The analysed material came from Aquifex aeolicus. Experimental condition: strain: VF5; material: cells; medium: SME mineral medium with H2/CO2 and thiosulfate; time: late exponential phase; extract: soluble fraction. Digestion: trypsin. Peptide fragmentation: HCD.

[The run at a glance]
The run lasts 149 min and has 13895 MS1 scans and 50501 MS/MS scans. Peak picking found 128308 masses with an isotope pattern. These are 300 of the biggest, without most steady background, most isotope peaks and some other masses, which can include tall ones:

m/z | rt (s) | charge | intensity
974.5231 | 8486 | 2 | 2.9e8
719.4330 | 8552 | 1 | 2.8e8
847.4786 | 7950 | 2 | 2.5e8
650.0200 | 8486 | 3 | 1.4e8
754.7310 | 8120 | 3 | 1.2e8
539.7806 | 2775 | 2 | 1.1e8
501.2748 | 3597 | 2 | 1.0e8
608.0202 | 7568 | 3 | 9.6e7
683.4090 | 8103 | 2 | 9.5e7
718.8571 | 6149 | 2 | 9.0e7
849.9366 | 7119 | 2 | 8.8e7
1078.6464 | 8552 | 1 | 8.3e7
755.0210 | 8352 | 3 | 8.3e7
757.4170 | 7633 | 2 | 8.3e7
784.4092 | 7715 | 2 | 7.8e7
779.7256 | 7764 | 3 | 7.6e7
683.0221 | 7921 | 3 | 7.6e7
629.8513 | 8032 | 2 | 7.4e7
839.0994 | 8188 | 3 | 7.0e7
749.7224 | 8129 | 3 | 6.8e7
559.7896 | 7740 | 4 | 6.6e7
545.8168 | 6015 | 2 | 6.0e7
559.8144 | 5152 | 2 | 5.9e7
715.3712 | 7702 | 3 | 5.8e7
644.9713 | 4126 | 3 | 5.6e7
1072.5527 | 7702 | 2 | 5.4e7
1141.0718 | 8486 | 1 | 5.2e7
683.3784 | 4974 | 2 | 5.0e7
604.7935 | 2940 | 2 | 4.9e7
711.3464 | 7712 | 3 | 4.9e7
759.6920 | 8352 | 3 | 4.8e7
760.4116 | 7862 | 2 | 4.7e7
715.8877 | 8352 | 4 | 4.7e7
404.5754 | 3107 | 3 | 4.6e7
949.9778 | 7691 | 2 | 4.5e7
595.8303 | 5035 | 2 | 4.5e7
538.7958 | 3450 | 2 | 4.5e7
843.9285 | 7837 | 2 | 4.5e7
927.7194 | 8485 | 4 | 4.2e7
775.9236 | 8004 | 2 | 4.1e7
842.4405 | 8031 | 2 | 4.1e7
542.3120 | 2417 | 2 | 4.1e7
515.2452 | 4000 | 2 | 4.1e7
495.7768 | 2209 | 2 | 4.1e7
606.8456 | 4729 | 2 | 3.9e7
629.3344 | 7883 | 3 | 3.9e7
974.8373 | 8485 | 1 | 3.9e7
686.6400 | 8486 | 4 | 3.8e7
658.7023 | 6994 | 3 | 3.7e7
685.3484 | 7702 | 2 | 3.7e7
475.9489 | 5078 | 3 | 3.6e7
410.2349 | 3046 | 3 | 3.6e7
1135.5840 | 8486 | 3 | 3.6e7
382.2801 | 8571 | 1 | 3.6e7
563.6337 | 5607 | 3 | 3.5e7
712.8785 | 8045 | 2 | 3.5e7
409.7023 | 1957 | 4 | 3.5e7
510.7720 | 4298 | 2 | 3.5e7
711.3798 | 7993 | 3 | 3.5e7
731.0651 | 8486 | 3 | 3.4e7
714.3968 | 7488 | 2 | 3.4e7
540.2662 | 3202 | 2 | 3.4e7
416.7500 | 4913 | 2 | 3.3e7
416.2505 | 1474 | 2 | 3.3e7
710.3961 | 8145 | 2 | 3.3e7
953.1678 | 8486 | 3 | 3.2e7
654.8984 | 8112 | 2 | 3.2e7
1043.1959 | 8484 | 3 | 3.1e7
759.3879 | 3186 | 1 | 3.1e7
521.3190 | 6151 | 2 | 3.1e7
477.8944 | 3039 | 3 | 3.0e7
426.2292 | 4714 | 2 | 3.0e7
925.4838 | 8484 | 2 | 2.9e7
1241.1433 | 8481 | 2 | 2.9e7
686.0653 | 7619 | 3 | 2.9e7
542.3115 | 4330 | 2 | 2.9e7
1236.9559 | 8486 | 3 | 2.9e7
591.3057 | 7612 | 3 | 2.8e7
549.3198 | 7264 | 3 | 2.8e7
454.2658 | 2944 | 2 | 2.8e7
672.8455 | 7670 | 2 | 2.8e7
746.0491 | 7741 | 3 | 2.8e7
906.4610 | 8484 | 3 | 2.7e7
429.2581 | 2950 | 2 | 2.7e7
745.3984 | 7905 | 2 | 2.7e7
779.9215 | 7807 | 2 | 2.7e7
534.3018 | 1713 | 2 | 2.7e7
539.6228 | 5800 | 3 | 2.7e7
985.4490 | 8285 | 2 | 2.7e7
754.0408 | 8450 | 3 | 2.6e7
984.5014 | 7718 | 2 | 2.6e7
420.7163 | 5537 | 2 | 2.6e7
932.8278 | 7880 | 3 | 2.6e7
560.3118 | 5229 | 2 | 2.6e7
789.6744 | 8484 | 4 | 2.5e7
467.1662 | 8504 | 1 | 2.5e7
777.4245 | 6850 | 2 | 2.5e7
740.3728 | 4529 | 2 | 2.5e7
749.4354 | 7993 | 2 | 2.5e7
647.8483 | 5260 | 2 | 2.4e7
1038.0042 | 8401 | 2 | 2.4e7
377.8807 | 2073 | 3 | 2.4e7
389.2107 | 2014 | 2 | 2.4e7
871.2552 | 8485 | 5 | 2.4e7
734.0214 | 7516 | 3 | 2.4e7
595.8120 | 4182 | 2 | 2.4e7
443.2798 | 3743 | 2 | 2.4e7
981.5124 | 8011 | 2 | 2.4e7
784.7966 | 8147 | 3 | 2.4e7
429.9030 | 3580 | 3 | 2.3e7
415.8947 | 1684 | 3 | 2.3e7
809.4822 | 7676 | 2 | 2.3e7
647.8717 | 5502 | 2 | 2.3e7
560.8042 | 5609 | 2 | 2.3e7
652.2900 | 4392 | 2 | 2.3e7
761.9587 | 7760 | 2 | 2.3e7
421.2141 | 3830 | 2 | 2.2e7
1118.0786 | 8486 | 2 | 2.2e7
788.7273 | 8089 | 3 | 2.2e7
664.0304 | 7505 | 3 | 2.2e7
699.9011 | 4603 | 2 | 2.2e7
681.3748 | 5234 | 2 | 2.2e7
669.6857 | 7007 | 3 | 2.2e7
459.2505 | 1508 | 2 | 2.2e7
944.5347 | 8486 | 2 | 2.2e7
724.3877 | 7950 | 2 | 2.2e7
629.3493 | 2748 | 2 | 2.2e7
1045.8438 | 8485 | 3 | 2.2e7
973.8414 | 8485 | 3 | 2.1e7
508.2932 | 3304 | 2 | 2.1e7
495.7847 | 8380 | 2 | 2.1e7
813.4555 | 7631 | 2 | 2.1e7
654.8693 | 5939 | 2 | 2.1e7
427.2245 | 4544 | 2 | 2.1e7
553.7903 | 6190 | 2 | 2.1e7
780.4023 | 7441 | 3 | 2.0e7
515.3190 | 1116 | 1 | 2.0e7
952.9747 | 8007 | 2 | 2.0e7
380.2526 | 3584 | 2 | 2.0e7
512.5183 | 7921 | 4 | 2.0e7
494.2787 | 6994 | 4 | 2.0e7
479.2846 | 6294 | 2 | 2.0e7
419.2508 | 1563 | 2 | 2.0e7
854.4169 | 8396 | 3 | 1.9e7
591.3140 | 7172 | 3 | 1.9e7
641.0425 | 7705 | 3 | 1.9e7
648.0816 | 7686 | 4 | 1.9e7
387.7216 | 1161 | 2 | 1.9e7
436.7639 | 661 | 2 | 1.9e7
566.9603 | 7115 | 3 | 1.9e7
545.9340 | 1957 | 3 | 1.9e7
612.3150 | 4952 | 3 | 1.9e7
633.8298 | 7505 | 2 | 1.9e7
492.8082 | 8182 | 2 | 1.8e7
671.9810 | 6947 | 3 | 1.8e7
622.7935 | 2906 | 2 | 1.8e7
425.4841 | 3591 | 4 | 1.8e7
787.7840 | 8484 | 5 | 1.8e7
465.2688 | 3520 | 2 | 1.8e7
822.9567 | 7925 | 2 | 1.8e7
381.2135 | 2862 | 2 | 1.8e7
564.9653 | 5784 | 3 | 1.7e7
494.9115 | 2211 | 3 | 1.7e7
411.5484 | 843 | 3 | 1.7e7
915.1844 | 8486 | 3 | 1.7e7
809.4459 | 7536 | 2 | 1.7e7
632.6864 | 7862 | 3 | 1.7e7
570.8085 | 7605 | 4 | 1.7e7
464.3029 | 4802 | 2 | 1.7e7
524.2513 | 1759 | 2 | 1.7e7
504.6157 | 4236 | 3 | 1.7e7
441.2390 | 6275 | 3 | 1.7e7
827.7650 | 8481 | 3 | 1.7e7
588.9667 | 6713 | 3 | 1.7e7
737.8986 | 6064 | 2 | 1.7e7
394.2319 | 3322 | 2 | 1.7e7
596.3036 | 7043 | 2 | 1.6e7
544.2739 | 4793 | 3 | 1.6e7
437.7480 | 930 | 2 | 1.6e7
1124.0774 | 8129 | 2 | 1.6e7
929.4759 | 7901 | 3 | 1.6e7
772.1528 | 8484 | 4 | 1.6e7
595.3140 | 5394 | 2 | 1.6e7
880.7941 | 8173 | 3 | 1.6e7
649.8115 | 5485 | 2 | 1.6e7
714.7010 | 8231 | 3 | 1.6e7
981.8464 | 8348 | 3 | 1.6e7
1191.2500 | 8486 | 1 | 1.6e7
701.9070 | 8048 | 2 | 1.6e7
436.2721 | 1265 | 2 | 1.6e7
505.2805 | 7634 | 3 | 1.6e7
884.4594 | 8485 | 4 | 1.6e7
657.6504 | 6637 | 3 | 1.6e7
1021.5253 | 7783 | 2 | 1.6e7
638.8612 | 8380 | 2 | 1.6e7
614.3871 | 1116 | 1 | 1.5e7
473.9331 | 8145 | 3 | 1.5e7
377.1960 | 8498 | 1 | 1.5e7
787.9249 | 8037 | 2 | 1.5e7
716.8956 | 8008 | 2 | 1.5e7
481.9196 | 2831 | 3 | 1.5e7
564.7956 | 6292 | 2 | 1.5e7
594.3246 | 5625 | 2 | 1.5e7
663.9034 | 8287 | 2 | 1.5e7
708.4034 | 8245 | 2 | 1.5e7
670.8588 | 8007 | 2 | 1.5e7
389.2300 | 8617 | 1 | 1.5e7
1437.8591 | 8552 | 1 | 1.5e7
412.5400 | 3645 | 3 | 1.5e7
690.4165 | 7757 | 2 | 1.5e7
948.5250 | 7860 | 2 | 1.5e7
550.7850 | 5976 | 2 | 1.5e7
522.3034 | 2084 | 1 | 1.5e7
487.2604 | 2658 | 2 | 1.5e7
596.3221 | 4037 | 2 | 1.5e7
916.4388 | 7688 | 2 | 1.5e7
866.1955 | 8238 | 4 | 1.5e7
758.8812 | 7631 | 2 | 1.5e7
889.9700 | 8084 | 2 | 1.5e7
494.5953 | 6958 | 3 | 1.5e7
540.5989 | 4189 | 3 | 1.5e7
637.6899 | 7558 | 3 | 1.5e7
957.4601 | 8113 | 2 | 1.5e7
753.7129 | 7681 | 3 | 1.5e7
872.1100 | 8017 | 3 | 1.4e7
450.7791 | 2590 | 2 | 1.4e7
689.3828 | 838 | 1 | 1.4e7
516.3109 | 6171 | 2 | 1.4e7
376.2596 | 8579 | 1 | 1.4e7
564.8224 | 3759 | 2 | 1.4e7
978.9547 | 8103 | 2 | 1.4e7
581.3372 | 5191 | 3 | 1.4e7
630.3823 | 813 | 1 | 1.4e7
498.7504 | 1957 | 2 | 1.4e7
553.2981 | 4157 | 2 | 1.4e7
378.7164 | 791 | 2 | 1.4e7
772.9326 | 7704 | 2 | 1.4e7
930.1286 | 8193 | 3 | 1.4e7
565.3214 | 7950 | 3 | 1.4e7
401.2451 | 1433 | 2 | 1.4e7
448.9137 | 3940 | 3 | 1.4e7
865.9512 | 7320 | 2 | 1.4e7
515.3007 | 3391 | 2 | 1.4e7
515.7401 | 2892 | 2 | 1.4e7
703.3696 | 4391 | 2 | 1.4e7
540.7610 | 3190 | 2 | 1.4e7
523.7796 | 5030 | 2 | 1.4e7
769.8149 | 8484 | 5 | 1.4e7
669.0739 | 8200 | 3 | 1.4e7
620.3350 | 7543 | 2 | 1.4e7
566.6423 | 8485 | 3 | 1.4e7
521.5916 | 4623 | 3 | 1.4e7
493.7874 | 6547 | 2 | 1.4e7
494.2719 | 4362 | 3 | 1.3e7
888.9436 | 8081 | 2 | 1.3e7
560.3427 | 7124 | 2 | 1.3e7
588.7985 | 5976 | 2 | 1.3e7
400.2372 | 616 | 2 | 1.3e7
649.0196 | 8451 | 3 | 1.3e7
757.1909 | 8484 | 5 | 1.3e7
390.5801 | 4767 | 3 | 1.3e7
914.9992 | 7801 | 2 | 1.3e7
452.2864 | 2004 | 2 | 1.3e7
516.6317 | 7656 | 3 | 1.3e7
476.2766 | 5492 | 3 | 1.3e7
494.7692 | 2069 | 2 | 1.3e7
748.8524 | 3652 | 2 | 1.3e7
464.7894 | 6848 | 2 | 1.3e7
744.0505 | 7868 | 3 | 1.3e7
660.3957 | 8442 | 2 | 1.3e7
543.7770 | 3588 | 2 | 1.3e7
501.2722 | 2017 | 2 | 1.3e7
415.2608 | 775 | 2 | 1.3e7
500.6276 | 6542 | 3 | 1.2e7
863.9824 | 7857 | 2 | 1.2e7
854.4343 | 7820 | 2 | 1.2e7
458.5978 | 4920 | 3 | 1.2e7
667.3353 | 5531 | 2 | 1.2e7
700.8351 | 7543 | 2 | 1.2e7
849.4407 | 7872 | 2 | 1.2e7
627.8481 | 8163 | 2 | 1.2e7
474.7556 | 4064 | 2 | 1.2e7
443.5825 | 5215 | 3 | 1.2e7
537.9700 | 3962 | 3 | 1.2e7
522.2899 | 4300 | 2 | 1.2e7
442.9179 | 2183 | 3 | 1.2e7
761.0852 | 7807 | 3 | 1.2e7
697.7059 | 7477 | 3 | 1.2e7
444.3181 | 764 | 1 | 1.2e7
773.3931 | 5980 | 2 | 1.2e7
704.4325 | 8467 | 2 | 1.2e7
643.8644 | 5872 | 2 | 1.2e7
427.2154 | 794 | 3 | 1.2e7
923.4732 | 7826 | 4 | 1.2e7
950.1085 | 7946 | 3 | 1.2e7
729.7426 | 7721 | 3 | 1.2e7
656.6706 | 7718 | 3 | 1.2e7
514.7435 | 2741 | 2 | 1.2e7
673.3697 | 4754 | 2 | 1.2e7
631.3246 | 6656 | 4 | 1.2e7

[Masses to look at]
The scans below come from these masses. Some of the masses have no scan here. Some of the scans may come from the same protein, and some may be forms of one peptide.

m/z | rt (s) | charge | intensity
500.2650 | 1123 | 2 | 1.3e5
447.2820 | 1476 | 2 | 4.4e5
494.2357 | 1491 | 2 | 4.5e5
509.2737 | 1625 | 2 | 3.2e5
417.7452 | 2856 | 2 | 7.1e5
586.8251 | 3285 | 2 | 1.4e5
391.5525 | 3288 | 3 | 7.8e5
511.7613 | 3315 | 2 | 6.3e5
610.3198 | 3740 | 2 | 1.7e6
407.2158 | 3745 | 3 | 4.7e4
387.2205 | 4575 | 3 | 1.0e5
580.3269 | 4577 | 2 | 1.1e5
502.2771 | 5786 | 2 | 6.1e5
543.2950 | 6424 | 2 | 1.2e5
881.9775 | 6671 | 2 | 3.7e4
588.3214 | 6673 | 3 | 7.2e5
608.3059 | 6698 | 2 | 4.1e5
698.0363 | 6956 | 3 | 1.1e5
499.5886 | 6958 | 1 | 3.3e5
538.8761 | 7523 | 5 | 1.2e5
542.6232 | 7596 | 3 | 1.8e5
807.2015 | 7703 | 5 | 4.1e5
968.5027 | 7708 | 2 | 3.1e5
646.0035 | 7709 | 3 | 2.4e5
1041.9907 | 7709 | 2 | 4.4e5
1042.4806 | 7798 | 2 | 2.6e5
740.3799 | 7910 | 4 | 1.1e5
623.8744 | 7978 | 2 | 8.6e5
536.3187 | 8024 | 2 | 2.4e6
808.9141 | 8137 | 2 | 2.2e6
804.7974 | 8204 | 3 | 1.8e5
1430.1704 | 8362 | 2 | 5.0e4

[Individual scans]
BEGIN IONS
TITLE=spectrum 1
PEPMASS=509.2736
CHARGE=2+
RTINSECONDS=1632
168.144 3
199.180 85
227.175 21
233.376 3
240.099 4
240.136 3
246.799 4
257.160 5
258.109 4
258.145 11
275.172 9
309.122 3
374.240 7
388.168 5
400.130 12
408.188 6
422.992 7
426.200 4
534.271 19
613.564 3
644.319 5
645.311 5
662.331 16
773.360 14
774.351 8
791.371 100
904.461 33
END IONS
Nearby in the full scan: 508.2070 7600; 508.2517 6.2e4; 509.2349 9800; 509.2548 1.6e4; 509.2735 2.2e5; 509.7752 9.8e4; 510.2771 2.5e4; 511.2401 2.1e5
Peaks accounted for: y(2)+ +QK at 275.17 | y(3)+ +V at 374.24 | y(4)+ +C(+57.02) at 534.27 | y(5)+ +Q at 662.33 | y(6)+ +E at 791.37 | y(7)+ +I at 904.46 | b(2)+ +II at 227.18 | b(5)+ +EQC(+57.02) at 644.32 | y(2)-H2O+ at 257.16 | y(2)-NH3+ at 258.15 | y(5)-NH3+ at 645.31 | y(6)-H2O+ at 773.36 | y(6)-NH3+ at 774.35 | a(2)+ at 199.18 | int(EQ-H2O) at 240.10 | int(EQ) at 258.11 | int(QC(+57.02)V) at 388.17
Peptide: IIEQC(+57.02)VQK
ID confidence: very strong
Not ruled out: none

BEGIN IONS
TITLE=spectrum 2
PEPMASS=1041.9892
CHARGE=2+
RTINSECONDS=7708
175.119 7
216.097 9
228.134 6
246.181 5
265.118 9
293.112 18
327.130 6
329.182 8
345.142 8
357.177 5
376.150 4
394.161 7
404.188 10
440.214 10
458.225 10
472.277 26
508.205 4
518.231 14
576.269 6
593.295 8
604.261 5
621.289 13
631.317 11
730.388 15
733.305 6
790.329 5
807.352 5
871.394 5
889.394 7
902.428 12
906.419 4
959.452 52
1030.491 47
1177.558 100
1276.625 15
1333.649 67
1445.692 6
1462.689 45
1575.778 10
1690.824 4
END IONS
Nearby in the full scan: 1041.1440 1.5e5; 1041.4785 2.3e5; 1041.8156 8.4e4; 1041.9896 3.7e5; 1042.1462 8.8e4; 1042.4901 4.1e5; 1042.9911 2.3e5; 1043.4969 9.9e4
Peaks accounted for: y(1)+ +R at 175.12 | y(4)+ +GGD at 404.19 | y(5)+ +N at 518.23 | y(6)+ +I at 631.32 | y(7)+ +V at 730.39 | y(9)+ +GD at 902.43 | y(10)+ +G at 959.45 | y(11)+ +A at 1030.49 | y(12)+ +F at 1177.56 | y(13)+ +V at 1276.63 | y(14)+ +G at 1333.65 | y(15)+ +E at 1462.69 | y(16)+ +L at 1575.78 | b(2)+ +YE at 293.11 | b(3)+ +T at 394.16 | b(4)+ +N at 508.21 | b(5)+ +L at 621.29 | b(7)+ +EG at 807.35 | b(8)+ +V at 906.42 | b(3)-H2O+ at 376.15 | b(5)-NH3+ at 604.26 | b(6)-NH3+ at 733.31 | b(7)-NH3+ at 790.33 | b(8)-NH3+ at 889.39 | a(2)+ at 265.12 | a(5)+ at 593.30 | int(TN) at 216.10 | int(NL) at 228.13 | int(ETN-H2O) at 327.13 | int(TNL) at 329.18 | int(ETN) at 345.14 | int(NLE) at 357.18 | int(ETNL) at 458.23
Peptide: YETNLEGVFAGGDVINGGDR
ID confidence: very strong
Not ruled out: none

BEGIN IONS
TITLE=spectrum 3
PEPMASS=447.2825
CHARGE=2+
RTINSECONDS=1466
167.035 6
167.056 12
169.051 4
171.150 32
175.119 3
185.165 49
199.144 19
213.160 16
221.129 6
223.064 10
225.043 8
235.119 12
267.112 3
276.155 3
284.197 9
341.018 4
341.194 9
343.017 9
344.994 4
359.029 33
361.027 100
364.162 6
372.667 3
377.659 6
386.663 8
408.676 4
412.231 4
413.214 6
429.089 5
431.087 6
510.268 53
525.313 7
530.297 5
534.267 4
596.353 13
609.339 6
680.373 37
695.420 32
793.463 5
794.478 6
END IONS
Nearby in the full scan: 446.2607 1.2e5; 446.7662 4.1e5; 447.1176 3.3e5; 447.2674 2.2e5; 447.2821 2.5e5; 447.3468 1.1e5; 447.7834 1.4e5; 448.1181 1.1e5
Peaks accounted for: y(3)+ +HGK at 341.19 | y(4)+ +A at 412.23 | y(5)+ +L at 525.31 | y(6)+ +A at 596.35 | y(7)+ +V at 695.42 | b(2)+ +VV at 199.14 | a(2)+ at 171.15 | int(VAL) at 284.20
Peptide: VVVALAHGK
ID confidence: very strong
Not ruled out: none

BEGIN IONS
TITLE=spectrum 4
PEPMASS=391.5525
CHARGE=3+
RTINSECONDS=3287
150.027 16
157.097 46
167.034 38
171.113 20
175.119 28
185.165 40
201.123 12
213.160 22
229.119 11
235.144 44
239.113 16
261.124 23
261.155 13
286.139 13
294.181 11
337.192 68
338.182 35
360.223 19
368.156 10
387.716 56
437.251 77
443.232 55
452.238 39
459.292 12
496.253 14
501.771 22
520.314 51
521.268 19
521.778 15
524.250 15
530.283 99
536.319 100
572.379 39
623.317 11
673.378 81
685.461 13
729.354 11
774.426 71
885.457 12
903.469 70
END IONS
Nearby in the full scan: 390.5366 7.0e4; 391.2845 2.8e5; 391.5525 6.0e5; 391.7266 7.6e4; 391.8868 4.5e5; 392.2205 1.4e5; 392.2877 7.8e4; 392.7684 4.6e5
Peaks accounted for: y(1)+ +R at 175.12 | y(2)+ +Y at 338.18 | y(3)+ +V at 437.25 | y(4)+ +V at 536.32 | y(5)+ +H at 673.38 | y(5)++ at 337.19 | y(6)+ +T at 774.43 | y(6)++ at 387.72 | y(7)+ +E at 903.47 | y(7)++ at 452.24 | y(8)++ +V at 501.77 | y(9)++ +G at 530.28 | b(2)+ +LG at 171.11 | y(7)-H2O+ at 885.46 | y(7)-H2O++ at 443.23 | int(GV) at 157.10 | int(VE-CO) at 201.12 | int(VE) at 229.12 | int(TH) at 239.11 | int(GVE) at 286.14 | int(ETH) at 368.16
Peptide: LGVETHVVYR
ID confidence: very strong
Not ruled out: none

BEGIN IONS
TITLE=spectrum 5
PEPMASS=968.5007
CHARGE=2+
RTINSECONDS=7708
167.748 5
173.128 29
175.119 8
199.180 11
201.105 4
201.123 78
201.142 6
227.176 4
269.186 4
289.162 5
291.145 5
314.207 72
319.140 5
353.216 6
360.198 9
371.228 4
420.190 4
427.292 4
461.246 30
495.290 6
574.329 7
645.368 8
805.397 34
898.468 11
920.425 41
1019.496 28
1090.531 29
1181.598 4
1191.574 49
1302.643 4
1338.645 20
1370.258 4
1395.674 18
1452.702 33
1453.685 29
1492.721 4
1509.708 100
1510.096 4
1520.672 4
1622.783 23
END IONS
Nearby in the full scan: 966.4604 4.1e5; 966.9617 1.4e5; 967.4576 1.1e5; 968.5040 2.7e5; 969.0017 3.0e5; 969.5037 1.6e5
Peaks accounted for: y(1)+ +R at 175.12 | y(2)+ +N at 289.16 | y(3)+ +A at 360.20 | y(4)+ +T at 461.25 | y(5)+ +I at 574.33 | y(6)+ +A at 645.37 | y(7)+ +C(+57.02) at 805.40 | y(8)+ +D at 920.43 | y(9)+ +V at 1019.50 | y(10)+ +A at 1090.53 | y(11)+ +T at 1191.57 | y(12)+ +F at 1338.65 | y(13)+ +G at 1395.67 | y(14)+ +G at 1452.70 | y(15)+ +G at 1509.71 | y(16)+ +I at 1622.78 | b(2)+ +TV at 201.12 | b(3)+ +I at 314.21 | b(4)+ +I at 427.29 | a(2)+ at 173.13 | int(II-CO) at 199.18 | int(II) at 227.18 | int(GGGF) at 319.14
Peptide: TVIIGGGFTAVDC(+57.02)AITANR
ID confidence: very strong
Not ruled out: none

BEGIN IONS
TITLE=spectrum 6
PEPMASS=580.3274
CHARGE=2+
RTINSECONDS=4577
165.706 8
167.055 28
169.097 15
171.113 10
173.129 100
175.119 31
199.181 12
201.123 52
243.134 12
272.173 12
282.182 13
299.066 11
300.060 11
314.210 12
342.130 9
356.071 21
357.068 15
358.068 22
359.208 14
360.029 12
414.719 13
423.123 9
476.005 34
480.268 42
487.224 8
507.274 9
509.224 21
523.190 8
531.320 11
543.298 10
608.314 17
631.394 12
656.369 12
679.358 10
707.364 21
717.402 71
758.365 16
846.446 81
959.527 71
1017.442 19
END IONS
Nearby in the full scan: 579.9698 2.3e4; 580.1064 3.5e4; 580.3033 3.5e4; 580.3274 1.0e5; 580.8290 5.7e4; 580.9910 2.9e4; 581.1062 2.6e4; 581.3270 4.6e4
Peaks accounted for: y(1)+ +R at 175.12 | y(4)+ +EVK at 531.32 | y(5)+ +W at 717.40 | y(5)++ at 359.21 | y(6)+ +E at 846.45 | y(7)+ +I at 959.53 | y(7)++ at 480.27 | b(2)+ +SI at 201.12 | b(3)+ +I at 314.21 | b(6)+ +EWE at 758.37 | y(6)-H2O++ at 414.72 | a(2)+ at 173.13 | int(IE) at 243.13
Peptide: SIIEWEVKR
ID confidence: very strong
Not ruled out: none

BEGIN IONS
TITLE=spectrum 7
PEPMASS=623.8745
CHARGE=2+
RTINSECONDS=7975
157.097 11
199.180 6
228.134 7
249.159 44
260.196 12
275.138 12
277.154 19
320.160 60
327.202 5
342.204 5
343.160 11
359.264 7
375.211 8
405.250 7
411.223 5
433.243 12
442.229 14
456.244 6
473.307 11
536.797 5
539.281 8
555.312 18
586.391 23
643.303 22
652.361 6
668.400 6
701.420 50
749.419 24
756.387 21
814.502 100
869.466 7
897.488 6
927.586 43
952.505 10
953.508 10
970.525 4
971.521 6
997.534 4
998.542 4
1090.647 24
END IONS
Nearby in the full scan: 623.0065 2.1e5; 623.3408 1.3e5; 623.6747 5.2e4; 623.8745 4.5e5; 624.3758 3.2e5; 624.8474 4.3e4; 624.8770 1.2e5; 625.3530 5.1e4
Peaks accounted for: y(2)+ +LK at 260.20 | y(3)+ +V at 359.26 | y(4)+ +N at 473.31 | y(5)+ +L at 586.39 | y(6)+ +D at 701.42 | y(7)+ +I at 814.50 | y(8)+ +L at 927.59 | y(9)+ +Y at 1090.65 | b(2)+ +GV at 157.10 | b(3)+ +Y at 320.16 | b(4)+ +L at 433.24 | y(6)-H2O++ at 342.20 | b(9)-NH3+ at 970.53 | a(4)+ at 405.25 | int(LN) at 228.13 | int(YL-CO) at 249.16 | int(YL) at 277.15 | int(LNV) at 327.20 | int(DLN) at 343.16 | int(DLNV) at 442.23 | int(IDLN) at 456.24
Peptide: GVYLIDLNVLK
ID confidence: very strong
Not ruled out: none

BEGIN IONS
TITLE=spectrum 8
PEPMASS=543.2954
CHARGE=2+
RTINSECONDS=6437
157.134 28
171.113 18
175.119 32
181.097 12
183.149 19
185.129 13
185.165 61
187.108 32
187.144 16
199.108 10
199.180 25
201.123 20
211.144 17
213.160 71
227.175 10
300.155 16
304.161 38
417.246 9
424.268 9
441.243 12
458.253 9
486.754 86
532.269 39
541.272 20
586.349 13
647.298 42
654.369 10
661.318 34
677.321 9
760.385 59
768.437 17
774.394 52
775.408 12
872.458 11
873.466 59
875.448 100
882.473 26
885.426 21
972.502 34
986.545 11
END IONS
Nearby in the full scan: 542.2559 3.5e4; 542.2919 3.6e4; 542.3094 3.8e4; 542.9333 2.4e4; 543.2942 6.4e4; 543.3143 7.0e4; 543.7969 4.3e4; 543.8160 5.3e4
Peaks accounted for: y(1)+ +R at 175.12 | y(2)+ +E at 304.16 | y(3)+ +L at 417.25 | y(4)+ +D at 532.27 | y(5)+ +E at 661.32 | y(6)+ +L at 774.39 | y(7)+ +T at 875.45 | y(8)+ +P at 972.50 | y(8)++ at 486.75 | b(2)+ +LP at 211.14 | a(2)+ at 183.15 | int(PT-CO) at 171.11 | int(PT-H2O) at 181.10 | int(PT) at 199.11
Peptide: LPTLEDLER
ID confidence: very strong
Not ruled out: none
Another precursor seems to contribute: VLIIDIDER [z=2] - b(2)+ at 213.16 | y(5)+ at 647.30 | y(6)+ at 760.39 | y(7)+ at 873.47 | y(8)+ at 986.55

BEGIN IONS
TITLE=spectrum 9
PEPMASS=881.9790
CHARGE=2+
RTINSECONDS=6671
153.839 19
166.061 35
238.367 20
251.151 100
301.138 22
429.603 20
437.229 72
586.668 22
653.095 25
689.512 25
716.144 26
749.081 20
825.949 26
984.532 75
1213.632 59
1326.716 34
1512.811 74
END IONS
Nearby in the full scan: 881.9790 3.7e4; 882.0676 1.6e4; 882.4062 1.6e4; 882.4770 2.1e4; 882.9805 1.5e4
Peaks accounted for: y(9)+ at 984.53 | y(11)+ +TQ at 1213.63 | y(12)+ +L at 1326.72 | y(13)+ +W at 1512.81 | b(2)+ +IH at 251.15 | b(3)+ +W at 437.23
Peptide: IHWLTQPVEVIGNEK
ID confidence: strong
Not ruled out: none

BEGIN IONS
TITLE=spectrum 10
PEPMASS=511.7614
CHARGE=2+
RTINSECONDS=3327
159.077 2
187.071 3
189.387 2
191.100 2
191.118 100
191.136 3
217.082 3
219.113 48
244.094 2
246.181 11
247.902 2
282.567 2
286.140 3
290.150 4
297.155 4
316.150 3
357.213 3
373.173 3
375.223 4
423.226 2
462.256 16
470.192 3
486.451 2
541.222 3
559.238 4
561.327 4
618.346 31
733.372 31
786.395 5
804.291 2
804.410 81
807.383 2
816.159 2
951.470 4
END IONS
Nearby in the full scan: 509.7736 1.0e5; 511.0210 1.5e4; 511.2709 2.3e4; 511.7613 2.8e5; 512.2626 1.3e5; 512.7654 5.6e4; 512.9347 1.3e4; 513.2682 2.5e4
Peaks accounted for: y(2)+ +VK at 246.18 | y(3)+ +E at 375.22 | y(5)+ +KD at 618.35 | y(3)-H2O+ at 357.21
Peptide: QEFKDEVK
ID confidence: strong
Not ruled out: none

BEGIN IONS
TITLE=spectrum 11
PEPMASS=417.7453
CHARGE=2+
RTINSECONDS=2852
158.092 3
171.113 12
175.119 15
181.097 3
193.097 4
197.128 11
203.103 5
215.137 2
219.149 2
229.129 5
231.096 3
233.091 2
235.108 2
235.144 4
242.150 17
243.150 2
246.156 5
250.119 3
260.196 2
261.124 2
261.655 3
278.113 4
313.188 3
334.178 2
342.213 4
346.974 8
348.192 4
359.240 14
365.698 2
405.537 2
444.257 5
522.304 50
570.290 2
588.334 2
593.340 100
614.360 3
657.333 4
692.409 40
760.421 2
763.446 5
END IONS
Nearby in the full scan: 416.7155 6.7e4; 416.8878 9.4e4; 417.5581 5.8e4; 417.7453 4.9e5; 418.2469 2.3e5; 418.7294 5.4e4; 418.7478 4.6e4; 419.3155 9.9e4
Peaks accounted for: y(1)+ +R at 175.12 | y(2)+ +A at 246.16 | y(3)+ +L at 359.24 | y(4)+ +Y at 522.30 | y(4)++ at 261.66 | y(5)+ +A at 593.34 | y(6)+ +V at 692.41 | y(7)+ +A at 763.45 | b(3)+ +AAV at 242.15 | b(4)+ +A at 313.19 | y(1)-NH3+ at 158.09 | y(2)-NH3+ at 229.13 | y(3)-NH3+ at 342.21 | int(AV) at 171.11 | int(AY) at 235.11 | int(VAY) at 334.18 | int(AYL) at 348.19
Peptide: AAVAYLAR
ID confidence: very strong
Not ruled out: none

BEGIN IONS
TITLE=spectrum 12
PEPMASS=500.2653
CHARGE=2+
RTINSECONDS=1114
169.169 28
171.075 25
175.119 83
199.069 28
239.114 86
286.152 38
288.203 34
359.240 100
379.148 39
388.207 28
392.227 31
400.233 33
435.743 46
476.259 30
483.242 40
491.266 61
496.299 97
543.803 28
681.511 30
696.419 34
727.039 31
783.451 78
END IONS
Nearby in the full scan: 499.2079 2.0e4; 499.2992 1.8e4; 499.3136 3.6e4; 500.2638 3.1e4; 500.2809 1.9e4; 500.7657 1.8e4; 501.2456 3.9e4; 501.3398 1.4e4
Peaks accounted for: y(1)+ +R at 175.12 | y(2)+ +L at 288.20 | y(3)+ +A at 359.24 | y(4)+ +H at 496.30 | y(6)+ +SL at 696.42 | y(7)+ +S at 783.45 | y(7)++ at 392.23 | y(8)++ +S at 435.74 | b(2)-H2O+ at 199.07
Peptide: ESSSLHALR
ID confidence: very strong
Not ruled out: none

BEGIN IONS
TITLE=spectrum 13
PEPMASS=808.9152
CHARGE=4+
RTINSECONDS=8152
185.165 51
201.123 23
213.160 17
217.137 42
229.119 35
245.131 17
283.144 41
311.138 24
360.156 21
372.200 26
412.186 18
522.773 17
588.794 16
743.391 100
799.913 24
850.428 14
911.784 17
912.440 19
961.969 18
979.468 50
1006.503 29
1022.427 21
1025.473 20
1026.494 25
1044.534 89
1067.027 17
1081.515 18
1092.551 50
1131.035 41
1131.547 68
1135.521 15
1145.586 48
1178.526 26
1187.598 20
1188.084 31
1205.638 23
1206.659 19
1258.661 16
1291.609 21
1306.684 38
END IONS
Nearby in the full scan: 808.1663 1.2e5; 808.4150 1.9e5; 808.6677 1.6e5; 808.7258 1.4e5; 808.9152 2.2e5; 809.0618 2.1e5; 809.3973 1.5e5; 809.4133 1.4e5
Peaks accounted for: y(7)+ at 743.39 | y(7)++ at 372.20 | y(14)++ at 799.91 | y(25)+++ at 911.78 | y(29)+++ at 1044.53 | b(2)+ +VL at 213.16 | b(20)++ at 1067.03 | b(21)++ +E at 1131.55 | b(22)++ +I at 1188.08 | y(2)-NH3+ at 201.12 | a(2)+ at 185.17
Peptide: VLGLN(+0.98)PHAGEMGELGREEIEEIIPAVEEAK via the M+2 peak
ID confidence: weak
Not ruled out: VLGLNPHAGEMGELGREEIEEIIPAVEEAK via the M+3 peak, very weak
A deamidated peptide is hard to tell from a heavier isotope of the unmodified one.

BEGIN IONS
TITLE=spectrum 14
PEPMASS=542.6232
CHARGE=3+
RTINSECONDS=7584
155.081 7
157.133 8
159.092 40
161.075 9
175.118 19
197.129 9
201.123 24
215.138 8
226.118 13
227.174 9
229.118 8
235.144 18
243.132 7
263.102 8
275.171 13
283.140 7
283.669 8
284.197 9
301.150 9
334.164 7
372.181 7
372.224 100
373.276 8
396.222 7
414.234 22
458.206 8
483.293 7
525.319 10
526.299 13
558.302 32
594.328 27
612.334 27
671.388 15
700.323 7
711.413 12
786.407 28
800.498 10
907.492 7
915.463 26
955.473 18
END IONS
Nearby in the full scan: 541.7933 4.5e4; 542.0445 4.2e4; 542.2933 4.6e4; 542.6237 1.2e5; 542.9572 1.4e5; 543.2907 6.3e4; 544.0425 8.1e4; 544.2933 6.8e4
Peaks accounted for: y(3)+ +GAK at 275.17 | y(4)+ +P at 372.22 | y(5)+ +W at 558.30 | y(6)+ +L at 671.39 | y(7)+ +D at 786.41 | y(8)+ +E at 915.46 | b(3)+ +DGK at 301.15 | b(4)+ +L at 414.23 | b(6)+ +PT at 612.33 | b(9)+ +VED at 955.47 | y(2)-NH3+ at 201.12 | b(3)-H2O+ at 283.14 | b(4)-H2O+ at 396.22 | b(6)-H2O+ at 594.33 | int(PG) at 155.08 | int(PGA) at 226.12 | int(VE) at 229.12 | immonium W at 159.09
Peptide: DGKLPTVEDLWPGAK
ID confidence: very strong
Not ruled out: none

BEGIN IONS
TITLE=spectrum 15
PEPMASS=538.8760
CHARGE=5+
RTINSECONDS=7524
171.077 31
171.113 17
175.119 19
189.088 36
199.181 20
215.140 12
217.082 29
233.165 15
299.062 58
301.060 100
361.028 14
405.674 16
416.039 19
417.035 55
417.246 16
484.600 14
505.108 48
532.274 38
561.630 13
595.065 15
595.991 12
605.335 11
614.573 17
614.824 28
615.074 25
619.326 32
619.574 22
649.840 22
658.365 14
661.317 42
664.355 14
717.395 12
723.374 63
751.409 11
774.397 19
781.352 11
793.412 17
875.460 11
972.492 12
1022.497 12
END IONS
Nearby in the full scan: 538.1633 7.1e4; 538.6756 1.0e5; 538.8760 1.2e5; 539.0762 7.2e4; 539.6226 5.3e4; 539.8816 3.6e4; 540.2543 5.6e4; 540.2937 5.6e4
Peaks accounted for: y(1)+ +R at 175.12 | y(3)+ +LE at 417.25 | y(4)+ +D at 532.27 | y(5)+ +E at 661.32 | y(6)+ +L at 774.40 | y(7)+ +T at 875.46 | y(8)+ +P at 972.49 | y(12)+++ at 484.60 | b(2)+ +TD at 217.08 | y(12)-H2O++ at 717.40 | a(2)+ at 189.09
Peptide: TDPPSHDFELVHTKLPTLEDLER via the M+1 peak
ID confidence: strong
Not ruled out: none

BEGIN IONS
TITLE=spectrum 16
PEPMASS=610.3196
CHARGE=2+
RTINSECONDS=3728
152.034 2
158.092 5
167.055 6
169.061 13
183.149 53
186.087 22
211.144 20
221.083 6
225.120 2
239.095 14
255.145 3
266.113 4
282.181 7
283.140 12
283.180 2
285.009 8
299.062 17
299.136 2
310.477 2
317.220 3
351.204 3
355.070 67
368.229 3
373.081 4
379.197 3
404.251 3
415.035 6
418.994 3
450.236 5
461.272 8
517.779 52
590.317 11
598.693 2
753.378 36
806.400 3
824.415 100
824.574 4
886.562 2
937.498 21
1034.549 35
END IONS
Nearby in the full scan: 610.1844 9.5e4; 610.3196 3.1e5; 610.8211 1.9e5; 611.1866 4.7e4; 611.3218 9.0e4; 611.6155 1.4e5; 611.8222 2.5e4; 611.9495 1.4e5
Peaks accounted for: y(3)+ +GIK at 317.22 | y(4)+ +S at 404.25 | y(5)+ +G at 461.27 | y(6)+ +E at 590.32 | y(7)+ +Y at 753.38 | y(8)+ +A at 824.42 | y(9)+ +I at 937.50 | y(10)+ +P at 1034.55 | y(10)++ at 517.78 | b(2)+ +AN at 186.09 | b(3)+ +P at 283.14 | y(8)-H2O+ at 806.40 | b(2)-NH3+ at 169.06 | b(3)-NH3+ at 266.11 | b(4)-NH3+ at 379.20 | b(5)-NH3+ at 450.24 | a(2)+ at 158.09 | a(3)+ at 255.15 | int(PI-CO) at 183.15 | int(PI) at 211.14 | int(PIA) at 282.18
Peptide: ANPIAYEGSGIK
ID confidence: very strong
Not ruled out: none

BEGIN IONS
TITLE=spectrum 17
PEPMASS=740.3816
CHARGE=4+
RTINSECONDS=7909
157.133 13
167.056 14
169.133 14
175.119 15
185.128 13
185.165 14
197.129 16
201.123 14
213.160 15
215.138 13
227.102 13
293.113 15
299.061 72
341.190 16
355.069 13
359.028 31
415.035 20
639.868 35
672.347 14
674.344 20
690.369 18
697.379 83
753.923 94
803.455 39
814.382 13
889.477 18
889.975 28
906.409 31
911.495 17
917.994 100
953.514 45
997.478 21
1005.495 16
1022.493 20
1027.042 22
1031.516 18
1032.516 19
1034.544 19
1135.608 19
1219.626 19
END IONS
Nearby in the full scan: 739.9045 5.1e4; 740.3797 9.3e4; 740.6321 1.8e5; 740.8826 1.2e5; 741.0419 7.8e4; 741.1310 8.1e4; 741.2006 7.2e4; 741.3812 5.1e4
Peaks accounted for: y(3)+ +HGK at 341.19 | y(13)++ at 639.87 | y(14)++ +N(+0.98) at 697.38 | y(15)++ +I at 753.92 | y(16)++ +V at 803.46 | y(18)++ +GD at 889.48 | y(19)++ +G at 917.99 | y(20)++ +A at 953.51 | y(21)++ +F at 1027.04 | b(2)+ +YE at 293.11 | b(8)+ at 906.41 | int(AL-CO) at 157.13 | int(AL) at 185.13 | int(VI-CO) at 185.17 | int(VI) at 213.16 | y(18)++ M+1 at 889.98
Peptide: YETNLEGVFAGGDVIN(+0.98)GGDRVVVALAHGK
ID confidence: strong
Not ruled out: none

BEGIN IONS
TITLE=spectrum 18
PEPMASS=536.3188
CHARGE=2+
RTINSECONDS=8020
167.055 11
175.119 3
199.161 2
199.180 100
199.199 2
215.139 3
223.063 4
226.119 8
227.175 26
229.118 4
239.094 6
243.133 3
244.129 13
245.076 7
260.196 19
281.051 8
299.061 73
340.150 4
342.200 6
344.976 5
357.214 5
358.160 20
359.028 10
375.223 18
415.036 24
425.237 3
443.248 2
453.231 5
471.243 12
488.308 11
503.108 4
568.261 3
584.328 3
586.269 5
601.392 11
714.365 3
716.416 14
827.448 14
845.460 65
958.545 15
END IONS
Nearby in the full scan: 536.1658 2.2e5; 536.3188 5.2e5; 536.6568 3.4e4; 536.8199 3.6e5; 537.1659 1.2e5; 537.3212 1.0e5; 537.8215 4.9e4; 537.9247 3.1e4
Peaks accounted for: y(2)+ +KI at 260.20 | y(3)+ +D at 375.22 | y(4)+ +L at 488.31 | y(5)+ +L at 601.39 | y(6)+ +D at 716.42 | y(7)+ +E at 845.46 | y(8)+ +I at 958.55 | b(2)+ +LI at 227.18 | b(4)+ +ED at 471.24 | b(5)+ +L at 584.33 | y(3)-H2O+ at 357.21 | y(7)-H2O+ at 827.45 | b(4)-H2O+ at 453.23 | a(2)+ at 199.18 | a(4)+ at 443.25 | int(IE-CO) at 215.14 | int(DL) at 229.12 | int(IE) at 243.13 | int(DK) at 244.13 | int(ED) at 245.08 | int(IED-H2O) at 340.15 | int(DLL) at 342.20 | int(IED) at 358.16
Peptide: LIEDLLDKI
ID confidence: very strong
Not ruled out: none

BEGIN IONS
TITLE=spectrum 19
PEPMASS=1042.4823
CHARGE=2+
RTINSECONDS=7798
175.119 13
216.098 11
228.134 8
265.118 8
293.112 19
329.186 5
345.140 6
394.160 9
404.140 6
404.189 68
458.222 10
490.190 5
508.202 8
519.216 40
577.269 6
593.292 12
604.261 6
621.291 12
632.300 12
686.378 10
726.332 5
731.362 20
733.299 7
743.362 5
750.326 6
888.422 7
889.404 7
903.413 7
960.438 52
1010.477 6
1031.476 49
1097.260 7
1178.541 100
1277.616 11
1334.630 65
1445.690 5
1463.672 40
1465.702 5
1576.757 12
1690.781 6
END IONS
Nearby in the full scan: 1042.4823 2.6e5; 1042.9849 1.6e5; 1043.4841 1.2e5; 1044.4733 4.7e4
Relative to scan 2, this peptide measures about 0.99 Da heavier. Shared peaks include scan 2's b(2)+, b(3)+, b(4)+, b(5)+, y(1)+ and y(4)+. Moved by the same mass: that scan's y(5)+ to 519.22, y(6)+ to 632.30, y(7)+ to 731.36, y(9)+ to 903.41, y(10)+ to 960.44.
Peaks accounted for: y(1)+ +R at 175.12 | y(4)+ +GGD at 404.19 | y(5)+ +N(+0.98) at 519.22 | y(6)+ +I at 632.30 | y(7)+ +V at 731.36 | y(9)+ +GD at 903.41 | y(10)+ +G at 960.44 | y(11)+ +A at 1031.48 | y(12)+ +F at 1178.54 | y(13)+ +V at 1277.62 | y(14)+ +G at 1334.63 | y(15)+ +E at 1463.67 | y(16)+ +L at 1576.76 | y(17)+ +N at 1690.78 | b(2)+ +YE at 293.11 | b(3)+ +T at 394.16 | b(4)+ +N at 508.20 | b(5)+ +L at 621.29 | b(6)+ +E at 750.33 | b(4)-H2O+ at 490.19 | b(5)-NH3+ at 604.26 | b(6)-NH3+ at 733.30 | a(2)+ at 265.12 | a(5)+ at 593.29 | int(TN) at 216.10 | int(NL) at 228.13 | int(ETN) at 345.14 | int(ETNL) at 458.22
Peptide: YETNLEGVFAGGDVIN(+0.98)GGDR
ID confidence: very strong
Not ruled out: none

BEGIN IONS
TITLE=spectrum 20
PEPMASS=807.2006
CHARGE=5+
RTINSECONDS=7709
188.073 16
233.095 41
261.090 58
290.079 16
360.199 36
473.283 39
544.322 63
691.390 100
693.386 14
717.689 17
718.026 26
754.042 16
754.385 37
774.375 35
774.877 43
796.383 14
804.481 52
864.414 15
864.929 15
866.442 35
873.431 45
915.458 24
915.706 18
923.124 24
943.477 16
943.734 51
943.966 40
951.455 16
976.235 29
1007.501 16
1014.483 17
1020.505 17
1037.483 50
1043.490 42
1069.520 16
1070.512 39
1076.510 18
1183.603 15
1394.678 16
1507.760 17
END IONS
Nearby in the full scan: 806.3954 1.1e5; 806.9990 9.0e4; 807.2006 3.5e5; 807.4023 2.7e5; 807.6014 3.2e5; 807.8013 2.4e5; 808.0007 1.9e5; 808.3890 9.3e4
Peaks accounted for: y(3)+ +GQR at 360.20 | y(4)+ +I at 473.28 | y(5)+ +A at 544.32 | y(6)+ +F at 691.39 | y(7)+ +I at 804.48 | y(12)+ at 1394.68 | y(13)+ +I at 1507.76 | y(13)++ at 754.39 | y(16)++ +EHI at 943.97 | b(2)+ +ME at 261.09 | b(27)+++ at 1014.48 | b(28)+++ +S at 1043.49 | b(29)+++ +V at 1076.51 | b(17)-NH3++ at 915.46 | b(19)-H2O++ at 1020.51 | a(2)+ at 233.10 | int(EC(+57.02)) at 290.08
Peptide: MELGEPDESGRPRPVPVPNSEHIIEC(+57.02)DSVIFAIGQR via the M+1 peak
ID confidence: strong
Not ruled out: none

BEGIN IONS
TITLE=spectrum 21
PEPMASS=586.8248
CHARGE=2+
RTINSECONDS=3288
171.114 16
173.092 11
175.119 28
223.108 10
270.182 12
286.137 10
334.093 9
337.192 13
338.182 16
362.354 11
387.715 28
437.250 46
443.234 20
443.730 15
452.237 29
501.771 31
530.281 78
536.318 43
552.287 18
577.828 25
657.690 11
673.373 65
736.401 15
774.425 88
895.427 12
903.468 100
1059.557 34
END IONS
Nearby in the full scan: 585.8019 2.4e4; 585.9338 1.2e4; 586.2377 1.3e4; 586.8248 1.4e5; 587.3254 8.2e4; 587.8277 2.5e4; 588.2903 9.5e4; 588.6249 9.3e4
Same neutral mass as scan 4, at another charge and at about the same time. Recurring here: scan 4's y(5)+, y(5)++, y(6)+, y(6)++, y(7)+, y(7)++, y(8)++ and y(9)++.
Peaks accounted for: y(1)+ +R at 175.12 | y(2)+ +Y at 338.18 | y(3)+ +V at 437.25 | y(4)+ +V at 536.32 | y(5)+ +H at 673.37 | y(5)++ at 337.19 | y(6)+ +T at 774.43 | y(6)++ at 387.72 | y(7)+ +E at 903.47 | y(7)++ at 452.24 | y(8)++ +V at 501.77 | y(9)+ +G at 1059.56 | y(9)++ at 530.28 | b(2)+ +LG at 171.11 | b(3)+ +V at 270.18 | b(7)+ at 736.40 | y(7)-H2O++ at 443.23 | int(GVE) at 286.14
Peptide: LGVETHVVYR
ID confidence: very strong
Not ruled out: none

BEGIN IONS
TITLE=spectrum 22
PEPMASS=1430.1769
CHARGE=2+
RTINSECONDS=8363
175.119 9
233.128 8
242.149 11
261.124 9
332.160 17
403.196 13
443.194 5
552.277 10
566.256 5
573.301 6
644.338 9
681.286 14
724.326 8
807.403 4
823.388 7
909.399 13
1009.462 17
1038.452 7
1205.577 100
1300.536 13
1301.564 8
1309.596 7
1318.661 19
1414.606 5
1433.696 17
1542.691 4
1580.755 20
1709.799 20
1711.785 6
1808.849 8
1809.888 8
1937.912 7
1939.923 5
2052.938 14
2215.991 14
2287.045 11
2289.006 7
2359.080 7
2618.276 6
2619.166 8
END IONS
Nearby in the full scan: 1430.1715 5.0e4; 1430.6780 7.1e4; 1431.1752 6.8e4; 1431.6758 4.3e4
Peaks accounted for: y(1)+ +R at 175.12 | y(4)+ +VYD at 552.28 | y(6)+ +GD at 724.33 | y(7)+ +V at 823.39 | y(9)+ +GE at 1009.46 | y(11)+ +PV at 1205.58 | y(12)+ +I at 1318.66 | y(13)+ +D at 1433.70 | y(14)+ +F at 1580.76 | y(15)+ +E at 1709.80 | y(17)+ +EV at 1937.91 | y(18)+ +D at 2052.94 | y(19)+ +Y at 2215.99 | y(20)+ +A at 2287.05 | y(23)++ +PYA at 1309.60 | b(2)+ +LQ at 242.15 | b(5)+ +PYA at 573.30 | b(6)+ +A at 644.34 | b(7)+ +Y at 807.40 | int(PY-CO) at 233.13 | int(PY) at 261.12 | int(PYA) at 332.16 | int(PYAA) at 403.20 | int(PYAAY) at 566.26 | int(PYAAYD) at 681.29
Peptide: LQPYAAYDEVEFDIPVGEVGDVYDR
ID confidence: very strong
Not ruled out: none

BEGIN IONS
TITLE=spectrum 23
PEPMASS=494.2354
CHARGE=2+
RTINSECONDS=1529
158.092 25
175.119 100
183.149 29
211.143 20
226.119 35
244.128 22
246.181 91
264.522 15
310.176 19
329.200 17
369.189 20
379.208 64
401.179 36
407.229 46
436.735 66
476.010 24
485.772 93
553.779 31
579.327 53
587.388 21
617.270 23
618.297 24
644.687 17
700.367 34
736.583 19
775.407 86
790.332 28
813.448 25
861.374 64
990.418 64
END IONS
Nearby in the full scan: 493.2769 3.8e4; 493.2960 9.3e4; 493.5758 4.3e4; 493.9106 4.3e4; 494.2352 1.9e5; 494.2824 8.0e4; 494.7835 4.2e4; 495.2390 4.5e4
Peaks accounted for: none made
Peptide: unassigned

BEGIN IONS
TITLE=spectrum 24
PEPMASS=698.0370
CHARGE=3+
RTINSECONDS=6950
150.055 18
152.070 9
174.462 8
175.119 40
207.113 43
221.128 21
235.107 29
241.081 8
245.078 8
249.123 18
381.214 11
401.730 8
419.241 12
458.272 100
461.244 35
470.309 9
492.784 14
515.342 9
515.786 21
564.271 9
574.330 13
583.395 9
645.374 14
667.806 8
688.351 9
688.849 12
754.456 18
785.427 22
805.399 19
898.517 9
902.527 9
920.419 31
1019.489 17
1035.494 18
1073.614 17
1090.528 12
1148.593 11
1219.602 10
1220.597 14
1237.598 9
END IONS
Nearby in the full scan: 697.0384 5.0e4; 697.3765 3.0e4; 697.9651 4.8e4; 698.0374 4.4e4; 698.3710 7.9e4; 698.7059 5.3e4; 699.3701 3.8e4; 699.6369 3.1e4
Relative to scan 5, the neutral mass is about 156.10 Da heavier. Recurring here: scan 5's y(1)+, y(4)+, y(5)+, y(6)+, y(7)+, y(8)+, y(9)+ and y(10)+. Moved by the same mass: that scan's b(3)+ to 470.31 (b(4)+ here), b(4)+ to 583.40 (b(5)+ here).
Peaks accounted for: y(1)+ +R at 175.12 | y(4)+ +TAN at 461.24 | y(5)+ +I at 574.33 | y(6)+ +A at 645.37 | y(7)+ +C(+57.02) at 805.40 | y(8)+ +D at 920.42 | y(9)+ +V at 1019.49 | y(10)+ +A at 1090.53 | b(4)+ at 470.31 | b(5)+ +I at 583.40 | b(8)+ +GGG at 754.46 | b(11)+ +FTA at 1073.61 | b(10)-H2O++ at 492.78
Peptide: RTVIIGGGFTAVDC(+57.02)AITANR
ID confidence: very strong
Not ruled out: none

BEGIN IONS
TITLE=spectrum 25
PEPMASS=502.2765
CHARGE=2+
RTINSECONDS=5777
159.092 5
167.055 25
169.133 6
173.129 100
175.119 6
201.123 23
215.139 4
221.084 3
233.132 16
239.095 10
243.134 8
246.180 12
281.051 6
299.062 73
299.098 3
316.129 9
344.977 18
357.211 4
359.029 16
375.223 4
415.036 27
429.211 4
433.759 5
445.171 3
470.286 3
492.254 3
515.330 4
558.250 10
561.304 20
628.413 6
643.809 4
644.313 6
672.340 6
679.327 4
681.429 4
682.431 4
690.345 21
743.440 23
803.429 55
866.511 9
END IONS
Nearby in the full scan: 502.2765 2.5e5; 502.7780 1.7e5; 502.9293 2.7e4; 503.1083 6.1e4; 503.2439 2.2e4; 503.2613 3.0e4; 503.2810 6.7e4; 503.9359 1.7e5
Relative to scan 6, the neutral mass is about 156.10 Da lighter. Recurring here: scan 6's b(2)+. Shifted by that mass: that scan's y(4)+ to 375.22 (y(3)+ here), y(5)+ to 561.30 (y(4)+ here), y(6)+ to 690.35 (y(5)+ here), y(7)+ to 803.43 (y(6)+ here).
Peaks accounted for: y(2)+ +VK at 246.18 | y(3)+ +E at 375.22 | y(4)+ +W at 561.30 | y(5)+ +E at 690.35 | y(6)+ +I at 803.43 | b(2)+ +SI at 201.12 | y(3)-H2O+ at 357.21 | y(5)-H2O+ at 672.34 | a(2)+ at 173.13 | int(IE-CO) at 215.14 | int(IE) at 243.13 | int(EW) at 316.13 | int(IEW) at 429.21 | int(EWE) at 445.17 | immonium W at 159.09
Peptide: SIIEWEVK
ID confidence: very strong
Not ruled out: none

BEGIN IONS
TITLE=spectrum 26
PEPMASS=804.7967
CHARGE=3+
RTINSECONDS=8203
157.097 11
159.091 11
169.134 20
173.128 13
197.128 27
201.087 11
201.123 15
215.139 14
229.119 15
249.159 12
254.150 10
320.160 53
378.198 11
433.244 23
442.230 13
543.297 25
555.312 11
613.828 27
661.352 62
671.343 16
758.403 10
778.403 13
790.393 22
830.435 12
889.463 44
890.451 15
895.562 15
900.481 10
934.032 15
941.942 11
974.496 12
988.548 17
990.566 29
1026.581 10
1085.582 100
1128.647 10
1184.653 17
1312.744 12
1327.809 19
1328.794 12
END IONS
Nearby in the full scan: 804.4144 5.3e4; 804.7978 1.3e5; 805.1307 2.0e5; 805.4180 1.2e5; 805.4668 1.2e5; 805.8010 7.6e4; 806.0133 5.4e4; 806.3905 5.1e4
Compared with scan 7, this peptide measures about 1165.63 Da heavier. Recurring here: scan 7's b(2)+, b(3)+ and b(4)+.
Peaks accounted for: y(4)+ at 378.20 | y(8)+ at 790.39 | y(9)+ +V at 889.46 | y(11)+ +PV at 1085.58 | y(11)++ at 543.30 | y(12)+ +V at 1184.65 | y(13)+ +K at 1312.74 | y(18)++ at 934.03 | y(19)++ +I at 990.57 | y(21)++ +YL at 1128.65 | b(2)+ +GV at 157.10 | b(3)+ +Y at 320.16 | b(4)+ +L at 433.24 | b(6)+ +ID at 661.35 | b(12)+ at 1327.81 | int(VP-CO) at 169.13 | int(VP) at 197.13 | int(ID-CO) at 201.12 | int(ID) at 229.12 | int(DLNV) at 442.23
Peptide: GVYLIDLNVLKVPVVEPSVSSGK
ID confidence: very strong
Not ruled out: none

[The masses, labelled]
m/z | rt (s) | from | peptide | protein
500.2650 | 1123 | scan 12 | ESSSLHALR | pdxA
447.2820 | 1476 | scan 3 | VVVALAHGK | gltD
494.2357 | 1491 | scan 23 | unknown | -
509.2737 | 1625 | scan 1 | IIEQC(+57.02)VQK | nuoC2
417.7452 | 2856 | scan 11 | AAVAYLAR | pdxA
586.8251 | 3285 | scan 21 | LGVETHVVYR | gltD
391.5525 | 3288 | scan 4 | LGVETHVVYR | gltD
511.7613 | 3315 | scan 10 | QEFKDEVK | nuoC2
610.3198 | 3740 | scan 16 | ANPIAYEGSGIK | gltD
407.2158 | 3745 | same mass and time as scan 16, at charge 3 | ANPIAYEGSGIK | gltD
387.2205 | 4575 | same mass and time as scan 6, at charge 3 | SIIEWEVKR | gltD
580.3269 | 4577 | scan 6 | SIIEWEVKR | gltD
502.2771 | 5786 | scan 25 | SIIEWEVK | gltD
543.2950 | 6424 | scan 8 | LPTLEDLER | nuoC2
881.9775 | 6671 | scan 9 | IHWLTQPVEVIGNEK | gltD
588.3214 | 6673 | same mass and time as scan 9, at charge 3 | IHWLTQPVEVIGNEK | gltD
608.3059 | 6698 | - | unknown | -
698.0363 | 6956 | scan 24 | RTVIIGGGFTAVDC(+57.02)AITANR | gltD
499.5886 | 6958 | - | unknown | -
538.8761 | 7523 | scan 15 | TDPPSHDFELVHTKLPTLEDLER via the M+1 peak | nuoC2
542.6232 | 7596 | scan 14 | DGKLPTVEDLWPGAK | nuoC2
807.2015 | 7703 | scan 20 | MELGEPDESGRPRPVPVPNSEHIIEC(+57.02)DSVIFAIGQR via the M+1 peak | gltD
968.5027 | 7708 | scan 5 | TVIIGGGFTAVDC(+57.02)AITANR | gltD
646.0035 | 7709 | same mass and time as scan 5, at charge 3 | TVIIGGGFTAVDC(+57.02)AITANR | gltD
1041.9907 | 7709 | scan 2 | YETNLEGVFAGGDVINGGDR | gltD
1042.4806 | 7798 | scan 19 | YETNLEGVFAGGDVIN(+0.98)GGDR | gltD
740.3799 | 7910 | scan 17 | YETNLEGVFAGGDVIN(+0.98)GGDRVVVALAHGK | gltD
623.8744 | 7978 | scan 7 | GVYLIDLNVLK | pdxA
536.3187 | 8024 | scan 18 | LIEDLLDKI | pdxA
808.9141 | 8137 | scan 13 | VLGLN(+0.98)PHAGEMGELGREEIEEIIPAVEEAK via the M+2 peak (uncertain) | pdxA, if the peptide is right
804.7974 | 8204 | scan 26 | GVYLIDLNVLKVPVVEPSVSSGK | pdxA
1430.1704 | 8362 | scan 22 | LQPYAAYDEVEFDIPVGEVGDVYDR | nuoC2

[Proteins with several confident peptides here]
- Scans 1, 8, 10, 14, 15 and 22: 6 peptides of NADH-quinone oxidoreductase subunit C/D 2 (nuoC2, O67335). These scans cover residues 14-21, 92-106, 165-187, 424-448 and 462-469 of its 586 residues.
- Scans 2, 3, 4, 5, 6, 9, 16, 17, 19, 20, 21, 24 and 25: 11 peptides of Glutamate synthase small subunit gltD (gltD, O67845). These scans cover residues 204-212, 293-322, 345-359, 370-417 and 430-458 of its 476 residues.
- Scans 7, 11, 12, 18 and 26: 5 peptides of 4-hydroxythreonine-4-phosphate dehydrogenase (pdxA, O67019). These scans cover residues 68-98 and 303-320 of its 320 residues. Scan 13 may belong here too.